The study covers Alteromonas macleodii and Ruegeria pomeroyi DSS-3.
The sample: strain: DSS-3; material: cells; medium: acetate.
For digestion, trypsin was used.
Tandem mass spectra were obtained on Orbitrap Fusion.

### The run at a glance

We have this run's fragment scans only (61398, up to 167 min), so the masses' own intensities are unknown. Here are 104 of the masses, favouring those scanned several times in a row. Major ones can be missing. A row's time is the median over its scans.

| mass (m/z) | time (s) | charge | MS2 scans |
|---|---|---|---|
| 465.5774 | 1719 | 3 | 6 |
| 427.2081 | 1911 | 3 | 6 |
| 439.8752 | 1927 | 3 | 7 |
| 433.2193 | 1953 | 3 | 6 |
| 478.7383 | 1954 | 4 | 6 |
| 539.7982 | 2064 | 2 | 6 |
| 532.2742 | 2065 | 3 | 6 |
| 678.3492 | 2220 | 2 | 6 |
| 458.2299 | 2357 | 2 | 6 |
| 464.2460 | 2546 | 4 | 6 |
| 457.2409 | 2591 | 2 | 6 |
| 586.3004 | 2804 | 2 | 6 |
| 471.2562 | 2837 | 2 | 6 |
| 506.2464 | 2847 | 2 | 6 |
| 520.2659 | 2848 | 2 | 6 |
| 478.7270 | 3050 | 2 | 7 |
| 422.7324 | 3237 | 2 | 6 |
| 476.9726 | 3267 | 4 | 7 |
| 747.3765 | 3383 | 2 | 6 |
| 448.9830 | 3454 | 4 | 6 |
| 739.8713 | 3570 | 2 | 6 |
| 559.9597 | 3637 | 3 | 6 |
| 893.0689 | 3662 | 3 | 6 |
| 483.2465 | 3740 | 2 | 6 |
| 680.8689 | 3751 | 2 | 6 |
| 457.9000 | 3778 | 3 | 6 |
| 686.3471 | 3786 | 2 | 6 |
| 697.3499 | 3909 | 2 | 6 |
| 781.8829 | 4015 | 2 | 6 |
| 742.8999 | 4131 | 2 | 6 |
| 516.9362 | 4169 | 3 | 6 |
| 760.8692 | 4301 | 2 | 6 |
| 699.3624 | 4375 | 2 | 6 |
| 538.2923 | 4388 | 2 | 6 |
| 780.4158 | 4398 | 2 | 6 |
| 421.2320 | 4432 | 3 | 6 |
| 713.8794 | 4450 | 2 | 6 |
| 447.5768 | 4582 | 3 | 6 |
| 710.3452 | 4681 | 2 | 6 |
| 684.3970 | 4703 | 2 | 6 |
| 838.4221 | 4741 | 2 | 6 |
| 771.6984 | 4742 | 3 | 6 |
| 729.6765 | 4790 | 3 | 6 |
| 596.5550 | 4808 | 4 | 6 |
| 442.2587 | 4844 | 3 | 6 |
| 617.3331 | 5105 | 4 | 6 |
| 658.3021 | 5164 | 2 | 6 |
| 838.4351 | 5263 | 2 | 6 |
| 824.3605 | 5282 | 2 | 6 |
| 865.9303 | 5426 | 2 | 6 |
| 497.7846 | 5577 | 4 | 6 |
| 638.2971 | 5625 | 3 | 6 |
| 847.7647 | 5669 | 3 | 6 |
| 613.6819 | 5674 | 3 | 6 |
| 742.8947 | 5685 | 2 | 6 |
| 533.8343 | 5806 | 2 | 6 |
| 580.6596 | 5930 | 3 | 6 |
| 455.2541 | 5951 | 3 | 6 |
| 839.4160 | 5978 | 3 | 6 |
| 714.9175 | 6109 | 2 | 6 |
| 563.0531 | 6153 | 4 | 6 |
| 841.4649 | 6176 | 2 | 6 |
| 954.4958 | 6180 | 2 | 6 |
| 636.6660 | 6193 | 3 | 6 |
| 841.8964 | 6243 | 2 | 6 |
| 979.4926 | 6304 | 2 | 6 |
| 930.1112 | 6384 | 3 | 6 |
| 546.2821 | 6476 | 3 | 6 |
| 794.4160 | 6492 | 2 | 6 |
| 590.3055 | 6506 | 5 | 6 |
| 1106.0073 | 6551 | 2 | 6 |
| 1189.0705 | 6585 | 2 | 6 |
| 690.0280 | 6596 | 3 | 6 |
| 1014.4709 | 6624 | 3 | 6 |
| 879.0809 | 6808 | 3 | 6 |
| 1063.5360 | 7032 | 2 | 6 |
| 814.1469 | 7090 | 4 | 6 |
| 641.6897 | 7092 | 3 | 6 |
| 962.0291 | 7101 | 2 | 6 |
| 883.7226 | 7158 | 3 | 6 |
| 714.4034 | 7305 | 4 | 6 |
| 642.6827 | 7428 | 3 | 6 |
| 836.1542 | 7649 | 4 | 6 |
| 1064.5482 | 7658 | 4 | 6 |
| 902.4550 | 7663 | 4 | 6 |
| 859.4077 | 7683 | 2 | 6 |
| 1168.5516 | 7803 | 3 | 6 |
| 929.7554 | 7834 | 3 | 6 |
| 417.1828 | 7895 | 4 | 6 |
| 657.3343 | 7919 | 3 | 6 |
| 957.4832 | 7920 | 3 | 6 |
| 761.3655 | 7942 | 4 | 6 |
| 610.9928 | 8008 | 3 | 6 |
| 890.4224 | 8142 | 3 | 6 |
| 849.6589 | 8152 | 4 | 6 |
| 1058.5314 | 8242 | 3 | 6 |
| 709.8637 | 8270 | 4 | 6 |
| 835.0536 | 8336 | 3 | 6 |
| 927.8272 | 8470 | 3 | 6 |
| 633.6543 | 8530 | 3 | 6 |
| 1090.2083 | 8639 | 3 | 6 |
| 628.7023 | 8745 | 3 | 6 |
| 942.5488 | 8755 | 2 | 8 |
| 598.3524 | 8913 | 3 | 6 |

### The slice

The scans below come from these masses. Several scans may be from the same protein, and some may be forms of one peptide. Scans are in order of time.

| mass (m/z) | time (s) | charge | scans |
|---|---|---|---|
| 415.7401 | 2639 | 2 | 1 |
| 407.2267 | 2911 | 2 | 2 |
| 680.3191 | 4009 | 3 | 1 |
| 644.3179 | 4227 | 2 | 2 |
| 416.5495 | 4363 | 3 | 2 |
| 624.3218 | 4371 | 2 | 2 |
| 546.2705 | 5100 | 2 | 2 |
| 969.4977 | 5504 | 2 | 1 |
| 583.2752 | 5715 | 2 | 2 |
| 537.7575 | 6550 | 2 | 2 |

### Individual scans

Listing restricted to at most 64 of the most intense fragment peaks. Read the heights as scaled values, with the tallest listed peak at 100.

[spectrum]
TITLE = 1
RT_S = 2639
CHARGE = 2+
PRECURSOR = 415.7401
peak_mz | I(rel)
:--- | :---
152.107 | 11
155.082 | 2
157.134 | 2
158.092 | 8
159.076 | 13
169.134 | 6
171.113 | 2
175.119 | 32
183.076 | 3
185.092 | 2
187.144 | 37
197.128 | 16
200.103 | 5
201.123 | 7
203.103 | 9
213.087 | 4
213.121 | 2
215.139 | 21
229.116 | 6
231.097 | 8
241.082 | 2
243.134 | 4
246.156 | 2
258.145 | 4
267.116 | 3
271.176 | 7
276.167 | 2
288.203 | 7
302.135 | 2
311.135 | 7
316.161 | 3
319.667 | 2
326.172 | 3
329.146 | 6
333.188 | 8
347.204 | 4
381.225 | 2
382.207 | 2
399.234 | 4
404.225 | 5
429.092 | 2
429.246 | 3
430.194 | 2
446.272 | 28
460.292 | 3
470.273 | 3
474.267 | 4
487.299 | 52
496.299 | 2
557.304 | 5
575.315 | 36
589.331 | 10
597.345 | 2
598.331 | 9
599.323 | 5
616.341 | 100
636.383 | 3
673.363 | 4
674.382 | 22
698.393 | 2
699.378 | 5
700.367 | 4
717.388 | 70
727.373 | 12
Peptide: LTEAQIR, very strong
Source protein: Cbb3-type cytochrome c oxidase subunit (ccoP-1, Q5LMP0)
Identified fragments: 158.09 y1-NH3 | 175.12 y1 | 187.14 a2 | 197.13 b2-H2O | 200.10 internal-AQ | 203.10 internal-TE-CO | 213.09 internal-TE-H2O | 215.14 b2 | 231.10 internal-TE | 271.18 y2-NH3 | 288.20 y2 | 302.14 internal-TEA | 311.14 internal-EAQ-H2O | 326.17 b3-H2O | 329.15 internal-EAQ | 399.23 y3-NH3 | 430.19 internal-TEAQ | 470.27 y4-NH3 | 487.30 y4 | 598.33 y5-H2O | 616.34 y5 | 699.38 y6-H2O | 700.37 y6-NH3 | 717.39 y6

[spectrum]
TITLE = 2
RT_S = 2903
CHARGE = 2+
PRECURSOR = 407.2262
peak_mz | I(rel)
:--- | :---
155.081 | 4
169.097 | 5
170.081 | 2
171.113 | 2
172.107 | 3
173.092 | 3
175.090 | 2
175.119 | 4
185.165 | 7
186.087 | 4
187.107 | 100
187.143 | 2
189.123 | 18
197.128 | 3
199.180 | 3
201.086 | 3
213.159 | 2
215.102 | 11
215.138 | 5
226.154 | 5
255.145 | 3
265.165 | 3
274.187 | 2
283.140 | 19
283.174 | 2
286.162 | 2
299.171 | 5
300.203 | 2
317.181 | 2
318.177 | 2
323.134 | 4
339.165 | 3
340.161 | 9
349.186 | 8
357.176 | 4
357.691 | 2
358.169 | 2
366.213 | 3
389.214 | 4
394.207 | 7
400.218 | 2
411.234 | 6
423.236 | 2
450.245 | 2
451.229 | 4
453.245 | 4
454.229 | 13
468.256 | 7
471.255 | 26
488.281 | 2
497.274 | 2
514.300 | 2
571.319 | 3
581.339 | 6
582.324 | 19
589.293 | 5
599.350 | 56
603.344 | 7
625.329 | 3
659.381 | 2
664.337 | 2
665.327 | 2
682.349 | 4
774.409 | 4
Peptide: DVKPGQGL, very strong
Source protein: NADH-quinone oxidoreductase subunit J (nuoJ, Q5LPT2)
Identified fragments: 155.08 internal-PG | 171.11 y2-H2O | 186.09 internal-GQ | 187.11 a2 | 189.12 y2 | 215.10 b2 | 226.15 internal-KP | 283.14 internal-PGQ | 283.17 internal-KPG | 299.17 y3-H2O | 317.18 y3 | 340.16 internal-PGQG | 357.18 y4-NH3 | 411.23 internal-KPGQ | 454.23 y5-NH3 | 471.26 y5 | 497.27 b5 | 582.32 y6-NH3 | 599.35 y6 | 625.33 b6 | 664.34 b7-H2O | 665.33 b7-NH3 | 682.35 b7

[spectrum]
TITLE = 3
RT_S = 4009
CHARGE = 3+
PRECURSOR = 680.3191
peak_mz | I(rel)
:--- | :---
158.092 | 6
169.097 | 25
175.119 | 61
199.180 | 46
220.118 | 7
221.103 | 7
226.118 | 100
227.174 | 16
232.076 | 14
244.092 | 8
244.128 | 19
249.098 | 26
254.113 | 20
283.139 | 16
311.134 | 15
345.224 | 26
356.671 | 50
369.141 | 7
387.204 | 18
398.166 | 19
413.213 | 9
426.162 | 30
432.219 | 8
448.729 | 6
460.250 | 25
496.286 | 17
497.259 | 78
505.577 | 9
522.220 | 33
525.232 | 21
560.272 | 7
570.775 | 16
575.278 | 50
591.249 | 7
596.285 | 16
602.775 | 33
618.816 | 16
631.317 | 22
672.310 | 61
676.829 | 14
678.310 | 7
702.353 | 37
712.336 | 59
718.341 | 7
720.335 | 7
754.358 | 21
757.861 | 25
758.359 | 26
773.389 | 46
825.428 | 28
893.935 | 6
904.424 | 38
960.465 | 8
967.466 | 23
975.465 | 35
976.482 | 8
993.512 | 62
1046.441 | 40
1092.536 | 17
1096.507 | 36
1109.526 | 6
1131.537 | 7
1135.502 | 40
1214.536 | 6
Peptide: (pyro)-QQAVDFERYEAC(cam)VDAVR, weak
Source protein: DNA-directed DNA polymerase (holB, A0AB36FXH5, Alteromonas macleodii), if the peptide is right
Identified fragments: 158.09 y1-NH3 | 175.12 y1 | 283.14 a3 | 311.13 b3 | 345.22 y3 | 460.25 y4 | 525.23 b5 | 757.86 y12 2+ | 758.36 y12 2+ isotope

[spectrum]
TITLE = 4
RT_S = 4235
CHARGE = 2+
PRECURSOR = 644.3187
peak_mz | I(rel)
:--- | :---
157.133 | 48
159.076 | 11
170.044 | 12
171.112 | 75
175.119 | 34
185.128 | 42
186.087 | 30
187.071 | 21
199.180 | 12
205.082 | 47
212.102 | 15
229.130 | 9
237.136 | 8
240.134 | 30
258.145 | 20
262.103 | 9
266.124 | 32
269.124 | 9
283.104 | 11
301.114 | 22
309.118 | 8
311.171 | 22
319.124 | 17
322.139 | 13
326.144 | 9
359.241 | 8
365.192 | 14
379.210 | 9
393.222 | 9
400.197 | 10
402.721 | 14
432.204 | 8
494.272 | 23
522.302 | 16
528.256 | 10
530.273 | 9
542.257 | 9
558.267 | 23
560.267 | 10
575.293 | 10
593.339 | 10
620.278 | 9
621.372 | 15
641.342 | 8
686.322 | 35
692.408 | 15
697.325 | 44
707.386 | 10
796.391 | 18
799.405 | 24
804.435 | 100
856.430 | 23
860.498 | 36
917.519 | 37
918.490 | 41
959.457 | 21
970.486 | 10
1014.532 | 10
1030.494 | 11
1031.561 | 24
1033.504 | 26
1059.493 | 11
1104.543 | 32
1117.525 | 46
Peptide: AVSAYVHQLGGGE, very strong
Source protein: Cbb3-type cytochrome c oxidase subunit (ccoP-1, Q5LMP0)
Identified fragments: 171.11 b2 | 187.07 y2-H2O | 205.08 y2 | 240.13 b3-H2O | 258.15 b3 | 262.10 y3 | 301.11 y4-H2O | 311.17 b4-H2O | 319.12 y4 | 322.14 internal-SAY | 365.19 internal-VHQ | 379.21 internal-HQL | 400.20 internal-YVH | 432.20 y5 | 528.26 internal-YVHQ | 542.26 y6-H2O | 560.27 y6 | 697.33 y7 | 796.39 y8 | 856.43 b8 | 959.46 y9 | 1030.49 y10 | 1117.53 y11
Probable co-eluting peptide: ALADNPNVTFAR (2+, m/z 644.84): 175.12 y1 | 185.13 b2 | 393.22 y3 | 494.27 y4 | 593.34 y5 | 707.39 y6 | 804.44 y7 | 1033.50 y9 | 1104.54 y10

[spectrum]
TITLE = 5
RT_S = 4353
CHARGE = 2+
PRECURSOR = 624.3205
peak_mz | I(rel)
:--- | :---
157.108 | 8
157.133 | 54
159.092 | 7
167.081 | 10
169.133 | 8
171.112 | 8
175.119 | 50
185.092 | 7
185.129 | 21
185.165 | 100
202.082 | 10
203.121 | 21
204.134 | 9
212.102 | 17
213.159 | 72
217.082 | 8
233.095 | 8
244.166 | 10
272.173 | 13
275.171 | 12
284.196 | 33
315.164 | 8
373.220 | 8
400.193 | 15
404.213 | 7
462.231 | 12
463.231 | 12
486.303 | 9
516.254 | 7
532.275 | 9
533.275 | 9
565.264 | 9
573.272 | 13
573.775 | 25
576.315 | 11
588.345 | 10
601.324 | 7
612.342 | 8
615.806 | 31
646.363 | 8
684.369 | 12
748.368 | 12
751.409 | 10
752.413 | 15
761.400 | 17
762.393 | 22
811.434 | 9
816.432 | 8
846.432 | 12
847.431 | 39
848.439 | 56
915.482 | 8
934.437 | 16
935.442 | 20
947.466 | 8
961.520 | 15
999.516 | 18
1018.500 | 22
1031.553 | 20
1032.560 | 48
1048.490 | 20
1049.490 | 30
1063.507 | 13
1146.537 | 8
Peptide: AIDTVM(ox)DLTPR, strong; else RQDIVAQMMR, very weak
More than one peptide fits the precursor and some of the fragments.
Source protein: S-adenosylmethionine synthase (metK, Q5LLL2)
Identified fragments (best match): 157.11 y1-H2O | 157.13 a2 | 175.12 y1 | 185.13 b2 | 272.17 y2 | 373.22 y3 | 486.30 y4 | 601.32 y5 | 615.81 p-NH3 2+ | 684.37 y6-CH4SO | 748.37 y6 | 847.43 y7 | 999.52 y9-CH4SO | 1063.51 y9

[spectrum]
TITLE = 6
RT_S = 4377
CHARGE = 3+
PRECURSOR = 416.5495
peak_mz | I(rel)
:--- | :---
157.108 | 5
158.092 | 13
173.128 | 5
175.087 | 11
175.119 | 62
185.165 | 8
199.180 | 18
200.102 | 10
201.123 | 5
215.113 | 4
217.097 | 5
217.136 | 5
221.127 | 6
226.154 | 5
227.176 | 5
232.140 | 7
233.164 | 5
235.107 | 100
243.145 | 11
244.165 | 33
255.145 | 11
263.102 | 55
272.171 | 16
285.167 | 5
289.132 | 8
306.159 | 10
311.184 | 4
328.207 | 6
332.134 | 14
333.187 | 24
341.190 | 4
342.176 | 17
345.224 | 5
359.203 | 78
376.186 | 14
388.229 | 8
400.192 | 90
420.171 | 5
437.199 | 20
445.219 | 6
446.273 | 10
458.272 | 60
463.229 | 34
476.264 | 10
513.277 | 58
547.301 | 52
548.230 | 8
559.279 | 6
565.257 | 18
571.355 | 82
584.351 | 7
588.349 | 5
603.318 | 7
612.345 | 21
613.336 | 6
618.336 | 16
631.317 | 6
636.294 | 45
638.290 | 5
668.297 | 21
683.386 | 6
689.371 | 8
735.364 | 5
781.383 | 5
Peptide: RQDIVAQMMR, very strong
Source protein: NADH-quinone oxidoreductase subunit J (nuoJ, Q5LPT2)
Identified fragments: 157.11 y1-H2O | 158.09 y1-NH3 | 175.12 y1 | 285.17 b2 | 289.13 y2-NH3 | 306.16 y2 | 333.19 b6-H2O 2+ | 400.19 b3 | 420.17 y3-NH3 | 437.20 y3 | 463.23 b8-NH3 2+ | 513.28 b4 | 548.23 y4-NH3 | 565.26 y4 | 584.35 a5 | 612.35 b5 | 636.29 y5 | 683.39 b6 | 735.36 y6

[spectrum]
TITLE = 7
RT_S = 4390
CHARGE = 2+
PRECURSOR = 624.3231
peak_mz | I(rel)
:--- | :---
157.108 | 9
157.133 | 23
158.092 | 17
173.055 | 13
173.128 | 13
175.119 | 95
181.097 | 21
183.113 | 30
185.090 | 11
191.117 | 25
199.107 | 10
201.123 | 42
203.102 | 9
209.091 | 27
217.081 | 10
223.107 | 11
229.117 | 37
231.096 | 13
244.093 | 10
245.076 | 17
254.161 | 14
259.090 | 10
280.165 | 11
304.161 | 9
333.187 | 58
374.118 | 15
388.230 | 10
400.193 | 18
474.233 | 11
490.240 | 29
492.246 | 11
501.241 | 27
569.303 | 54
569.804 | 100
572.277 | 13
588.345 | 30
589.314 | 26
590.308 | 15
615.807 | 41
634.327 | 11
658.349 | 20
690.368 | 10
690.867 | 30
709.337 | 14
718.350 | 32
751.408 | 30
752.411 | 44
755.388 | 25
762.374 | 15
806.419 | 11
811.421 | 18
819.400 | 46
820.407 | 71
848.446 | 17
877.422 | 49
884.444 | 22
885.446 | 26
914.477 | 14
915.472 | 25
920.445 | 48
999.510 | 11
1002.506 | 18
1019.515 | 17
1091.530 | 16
Peptide: RQDIVAQMMR, strong
Source protein: NADH-quinone oxidoreductase subunit J (nuoJ, Q5LPT2)
Identified fragments: 157.11 y1-H2O | 158.09 y1-NH3 | 175.12 y1 | 333.19 b6-H2O 2+ | 400.19 b3 | 615.81 p-NH3 2+ | 718.35 y6-NH3 | 848.45 y7 | 1091.53 y9

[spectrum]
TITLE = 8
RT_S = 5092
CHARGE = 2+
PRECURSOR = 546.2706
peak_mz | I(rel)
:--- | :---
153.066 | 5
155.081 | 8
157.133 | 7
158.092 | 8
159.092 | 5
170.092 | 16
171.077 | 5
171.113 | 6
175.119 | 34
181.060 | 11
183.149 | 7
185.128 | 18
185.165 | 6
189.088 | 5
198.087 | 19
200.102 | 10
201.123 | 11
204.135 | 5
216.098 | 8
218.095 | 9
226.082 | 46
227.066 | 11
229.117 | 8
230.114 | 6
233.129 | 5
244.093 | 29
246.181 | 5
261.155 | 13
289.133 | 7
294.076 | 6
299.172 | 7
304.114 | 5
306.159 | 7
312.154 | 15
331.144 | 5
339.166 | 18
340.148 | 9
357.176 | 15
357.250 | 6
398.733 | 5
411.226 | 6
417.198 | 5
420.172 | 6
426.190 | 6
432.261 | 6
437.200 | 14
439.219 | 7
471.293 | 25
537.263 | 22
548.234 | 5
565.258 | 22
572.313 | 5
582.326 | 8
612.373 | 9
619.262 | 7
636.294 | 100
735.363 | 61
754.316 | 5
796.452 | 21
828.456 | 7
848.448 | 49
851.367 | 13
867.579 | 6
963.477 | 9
Relative to scan 6, the neutral mass is about 156.10 Da lighter. The peaks in common include scan 6's y1, y2, y3, y4, y5 and y6. Shifted by that mass: that scan's b3 to 244.09 (b2 here), b4 to 357.18 (b3 here).
Peptide: QDIVAQMMR, very strong
Source protein: NADH-quinone oxidoreductase subunit J (nuoJ, Q5LPT2)
Identified fragments: 158.09 y1-NH3 | 171.11 internal-VA | 175.12 y1 | 200.10 internal-AQ | 201.12 internal-DI-CO | 216.10 a2 | 226.08 b2-H2O | 227.07 b2-NH3 | 229.12 internal-DI | 244.09 b2 | 289.13 y2-NH3 | 299.17 internal-VAQ | 306.16 y2 | 331.14 internal-AQM | 339.17 b3-H2O | 340.15 b3-NH3 | 357.18 b3 | 420.17 y3-NH3 | 437.20 y3 | 439.22 b4-NH3 | 537.26 p-H2O 2+ | 548.23 y4-NH3 | 565.26 y4 | 619.26 y5-NH3 | 636.29 y5 | 735.36 y6 | 848.45 y7 | 963.48 y8

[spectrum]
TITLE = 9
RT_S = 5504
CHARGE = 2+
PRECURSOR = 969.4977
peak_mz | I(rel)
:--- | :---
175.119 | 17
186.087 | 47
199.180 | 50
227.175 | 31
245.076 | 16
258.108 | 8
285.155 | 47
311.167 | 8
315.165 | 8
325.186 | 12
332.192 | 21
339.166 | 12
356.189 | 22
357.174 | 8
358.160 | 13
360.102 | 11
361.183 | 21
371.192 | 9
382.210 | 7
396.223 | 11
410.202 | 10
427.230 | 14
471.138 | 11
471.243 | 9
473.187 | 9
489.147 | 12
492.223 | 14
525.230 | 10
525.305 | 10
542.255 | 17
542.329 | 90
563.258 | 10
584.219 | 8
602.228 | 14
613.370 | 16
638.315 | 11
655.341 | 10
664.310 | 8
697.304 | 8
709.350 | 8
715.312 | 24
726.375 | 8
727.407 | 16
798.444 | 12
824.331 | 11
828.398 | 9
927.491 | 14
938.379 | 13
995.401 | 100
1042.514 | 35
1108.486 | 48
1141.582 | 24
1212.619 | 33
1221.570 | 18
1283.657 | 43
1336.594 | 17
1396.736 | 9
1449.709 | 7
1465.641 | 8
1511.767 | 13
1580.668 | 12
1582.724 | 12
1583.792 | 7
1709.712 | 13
Peptide: ANVAADIAAVDEANAPINAK, very strong
Source protein: Cbb3-type cytochrome c oxidase subunit (ccoP-1, Q5LMP0)
Identified fragments: 186.09 b2 | 245.08 internal-DE | 258.11 internal-AAD | 285.16 b3 | 315.17 y3-NH3 | 325.19 internal-PIN | 332.19 y3 | 339.17 b4-NH3 | 356.19 b4 | 357.17 internal-VAAD | 371.19 internal-AADI | 396.22 internal-NAPI | 410.20 b5-NH3 | 427.23 b5 | 525.23 b6-NH3 | 525.31 y5-NH3 | 542.26 b6 | 542.33 y5 | 613.37 y6 | 638.32 b7-NH3 | 655.34 b7 | 709.35 b8-NH3 | 726.38 b8 | 727.41 y7 | 798.44 y8 | 927.49 y9 | 1042.51 y10 | 1141.58 y11 | 1212.62 y12 | 1283.66 y13 | 1396.74 y14 | 1511.77 y15
Probable co-eluting peptide: IIEDEDLLGNC(cam)TAMGER (2+, m/z 968.44): 175.12 y1 | 227.18 b2 | 361.18 y3 | 471.24 b4 | 492.22 y4 | 563.26 y5 | 664.31 y6 | 715.31 b6 | 828.40 b7 | 938.38 y8 | 995.40 y9 | 1108.49 y10 | 1221.57 y11 | 1336.59 y12 | 1465.64 y13 | 1580.67 y14 | 1709.71 y15

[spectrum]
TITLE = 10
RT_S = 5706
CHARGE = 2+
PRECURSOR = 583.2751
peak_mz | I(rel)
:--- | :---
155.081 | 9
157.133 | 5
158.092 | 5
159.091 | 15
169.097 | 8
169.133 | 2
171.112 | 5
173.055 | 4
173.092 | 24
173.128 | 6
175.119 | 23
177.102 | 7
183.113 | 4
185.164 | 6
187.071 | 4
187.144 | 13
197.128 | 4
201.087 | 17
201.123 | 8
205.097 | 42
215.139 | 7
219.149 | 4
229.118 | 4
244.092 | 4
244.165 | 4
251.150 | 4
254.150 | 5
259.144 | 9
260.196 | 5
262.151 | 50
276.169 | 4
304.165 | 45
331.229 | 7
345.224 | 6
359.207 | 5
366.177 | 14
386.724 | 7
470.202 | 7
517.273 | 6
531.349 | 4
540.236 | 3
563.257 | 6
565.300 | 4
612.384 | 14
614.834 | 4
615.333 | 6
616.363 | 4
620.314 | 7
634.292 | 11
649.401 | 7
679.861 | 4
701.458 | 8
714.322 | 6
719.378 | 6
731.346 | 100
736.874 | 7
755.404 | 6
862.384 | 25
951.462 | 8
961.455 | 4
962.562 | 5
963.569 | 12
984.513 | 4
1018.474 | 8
Peptide: FGVMPAWDSR, very strong
Source protein: Cbb3-type cytochrome c oxidase subunit (ccoP-1, Q5LMP0)
Identified fragments: 158.09 y1-NH3 | 159.09 imm. W | 169.10 internal-PA | 175.12 y1 | 177.10 a2 | 205.10 b2 | 262.15 y2 | 276.17 a3 | 304.17 b3 | 366.18 y6 2+ | 470.20 internal-PAWD | 563.26 y4 | 634.29 y5 | 714.32 y6-NH3 | 731.35 y6 | 862.38 y7 | 961.46 y8 | 1018.47 y9

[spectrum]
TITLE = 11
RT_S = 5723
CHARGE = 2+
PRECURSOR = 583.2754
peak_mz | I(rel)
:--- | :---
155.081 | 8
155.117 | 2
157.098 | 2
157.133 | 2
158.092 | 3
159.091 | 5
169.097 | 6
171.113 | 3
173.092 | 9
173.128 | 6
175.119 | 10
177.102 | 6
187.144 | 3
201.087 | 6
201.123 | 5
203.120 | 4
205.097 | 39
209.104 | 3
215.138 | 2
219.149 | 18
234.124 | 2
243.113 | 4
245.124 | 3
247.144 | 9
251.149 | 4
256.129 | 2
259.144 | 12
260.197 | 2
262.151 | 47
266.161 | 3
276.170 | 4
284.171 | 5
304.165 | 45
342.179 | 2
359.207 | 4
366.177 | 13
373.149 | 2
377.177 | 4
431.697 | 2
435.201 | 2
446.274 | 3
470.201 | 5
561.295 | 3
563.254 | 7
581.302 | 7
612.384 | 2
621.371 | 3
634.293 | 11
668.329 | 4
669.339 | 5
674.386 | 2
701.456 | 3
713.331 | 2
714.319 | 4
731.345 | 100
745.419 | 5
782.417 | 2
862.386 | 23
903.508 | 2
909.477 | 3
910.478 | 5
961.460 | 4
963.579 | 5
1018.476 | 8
Same precursor as scan 10 and at about the same time. The peaks in common include scan 10's y2, y4, y5, y6, y6 2+, y7, y8 and y9.
Peptide: FGVMPAWDSR, very strong
Source protein: Cbb3-type cytochrome c oxidase subunit (ccoP-1, Q5LMP0)
Identified fragments: 157.10 internal-GV | 158.09 y1-NH3 | 159.09 imm. W | 169.10 internal-PA | 175.12 y1 | 177.10 a2 | 205.10 b2 | 245.12 y2-NH3 | 262.15 y2 | 276.17 a3 | 304.17 b3 | 366.18 y6 2+ | 373.15 internal-AWD | 377.18 y3 | 431.70 y7 2+ | 435.20 b4 | 470.20 internal-PAWD | 563.25 y4 | 634.29 y5 | 713.33 y6-H2O | 714.32 y6-NH3 | 731.35 y6 | 862.39 y7 | 961.46 y8 | 1018.48 y9

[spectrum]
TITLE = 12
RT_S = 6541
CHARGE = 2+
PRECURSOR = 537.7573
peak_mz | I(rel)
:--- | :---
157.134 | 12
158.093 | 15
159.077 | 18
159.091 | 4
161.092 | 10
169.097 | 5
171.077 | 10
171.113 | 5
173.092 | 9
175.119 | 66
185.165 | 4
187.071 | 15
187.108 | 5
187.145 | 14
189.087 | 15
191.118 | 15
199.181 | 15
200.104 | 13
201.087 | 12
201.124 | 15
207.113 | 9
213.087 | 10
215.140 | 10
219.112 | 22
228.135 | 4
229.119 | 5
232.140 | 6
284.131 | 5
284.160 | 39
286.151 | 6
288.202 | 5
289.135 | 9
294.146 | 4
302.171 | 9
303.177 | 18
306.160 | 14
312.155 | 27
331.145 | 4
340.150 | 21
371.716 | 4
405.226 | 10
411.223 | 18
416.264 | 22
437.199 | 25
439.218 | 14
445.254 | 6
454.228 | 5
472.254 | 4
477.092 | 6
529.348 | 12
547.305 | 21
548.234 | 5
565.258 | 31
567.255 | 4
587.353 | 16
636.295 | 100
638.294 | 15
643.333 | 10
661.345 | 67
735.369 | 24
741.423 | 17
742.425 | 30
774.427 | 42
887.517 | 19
Relative to scan 8, this peptide measures about 17.03 Da lighter. The peaks in common include scan 8's y1, y2, y3, y4, y5 and y6. Moved by the same mass: scan 8's b3 to 340.15.
Peptide: (pyro)-QDIVAQMMR, very strong
Source protein: NADH-quinone oxidoreductase subunit J (nuoJ, Q5LPT2)
Identified fragments: 158.09 y1-NH3 | 175.12 y1 | 289.14 y2-NH3 | 306.16 y2 | 312.16 a3 | 331.15 internal-AQM | 340.15 b3 | 411.22 a4 | 437.20 y3 | 439.22 b4 | 548.23 y4-NH3 | 565.26 y4 | 636.30 y5 | 735.37 y6
Probable co-eluting peptide: STLLNMLAGR (2+, m/z 538.30): 189.09 b2 | 232.14 y2 | 302.17 b3 | 303.18 y3 | 416.26 y4 | 547.31 y5 | 661.35 y6 | 774.43 y7 | 887.52 y8

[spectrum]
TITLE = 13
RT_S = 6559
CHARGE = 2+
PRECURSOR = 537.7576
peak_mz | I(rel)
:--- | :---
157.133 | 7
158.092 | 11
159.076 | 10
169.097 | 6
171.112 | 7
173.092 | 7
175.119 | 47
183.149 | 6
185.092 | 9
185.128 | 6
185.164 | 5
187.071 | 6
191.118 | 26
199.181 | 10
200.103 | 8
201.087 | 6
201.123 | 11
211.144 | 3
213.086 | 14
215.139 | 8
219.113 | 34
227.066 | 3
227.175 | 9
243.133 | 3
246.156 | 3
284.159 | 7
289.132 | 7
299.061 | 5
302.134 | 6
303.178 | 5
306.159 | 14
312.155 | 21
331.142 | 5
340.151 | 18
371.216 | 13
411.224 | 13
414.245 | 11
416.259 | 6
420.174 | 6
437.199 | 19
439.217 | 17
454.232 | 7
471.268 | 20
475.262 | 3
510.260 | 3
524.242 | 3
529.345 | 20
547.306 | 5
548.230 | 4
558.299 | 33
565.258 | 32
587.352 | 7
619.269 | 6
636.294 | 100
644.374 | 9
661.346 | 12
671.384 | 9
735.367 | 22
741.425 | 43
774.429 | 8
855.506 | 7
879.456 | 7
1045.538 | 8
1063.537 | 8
The same precursor as scan 12 and at about the same time. Shared peaks include scan 12's b3, b4, y1, y2, y3, y4, y5 and y6.
Peptide: (pyro)-QDIVAQMMR, very strong
Source protein: NADH-quinone oxidoreductase subunit J (nuoJ, Q5LPT2)
Identified fragments: 158.09 y1-NH3 | 171.11 internal-VA | 175.12 y1 | 200.10 internal-AQ | 227.07 b2 | 289.13 y2-NH3 | 306.16 y2 | 312.16 a3 | 331.14 internal-AQM | 340.15 b3 | 411.22 a4 | 420.17 y3-NH3 | 437.20 y3 | 439.22 b4 | 510.26 b5 | 548.23 y4-NH3 | 565.26 y4 | 619.27 y5-NH3 | 636.29 y5 | 735.37 y6
Probable co-eluting peptide: LLETGHLDPSMVIALSGPAAR (4+, m/z 537.79): 227.18 b2 | 246.16 y2 | 414.25 y4 | 471.27 y5 | 558.30 y6 | 671.38 y7 | 855.51 y9 | 879.46 b8 | 1063.54 b10

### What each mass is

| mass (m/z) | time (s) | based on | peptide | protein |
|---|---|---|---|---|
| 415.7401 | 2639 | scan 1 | LTEAQIR | ccoP-1 |
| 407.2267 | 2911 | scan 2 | DVKPGQGL | nuoJ |
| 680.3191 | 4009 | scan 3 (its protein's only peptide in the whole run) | (pyro)-QQAVDFERYEAC(cam)VDAVR (uncertain) | holB, if the peptide is right (rests on one peptide) |
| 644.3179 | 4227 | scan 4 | AVSAYVHQLGGGE | ccoP-1 |
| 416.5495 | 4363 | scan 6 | RQDIVAQMMR | nuoJ |
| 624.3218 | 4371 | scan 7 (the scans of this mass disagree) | RQDIVAQMMR | nuoJ |
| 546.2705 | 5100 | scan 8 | QDIVAQMMR | nuoJ |
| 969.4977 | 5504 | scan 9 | ANVAADIAAVDEANAPINAK | ccoP-1 |
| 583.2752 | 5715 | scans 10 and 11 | FGVMPAWDSR | ccoP-1 |
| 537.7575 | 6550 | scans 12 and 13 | (pyro)-QDIVAQMMR | nuoJ |

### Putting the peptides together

- Scans 1, 4, 9, 10 and 11: 4 peptides of Cbb3-type cytochrome c oxidase subunit (ccoP-1, Q5LMP0). These scans cover residues 70-89 and 259-288 of its 288 residues.
- Scans 2, 6, 7, 8, 12 and 13: 3 peptides of NADH-quinone oxidoreductase subunit J (nuoJ, Q5LPT2). These scans cover residues 174-183 and 193-200 of its 200 residues.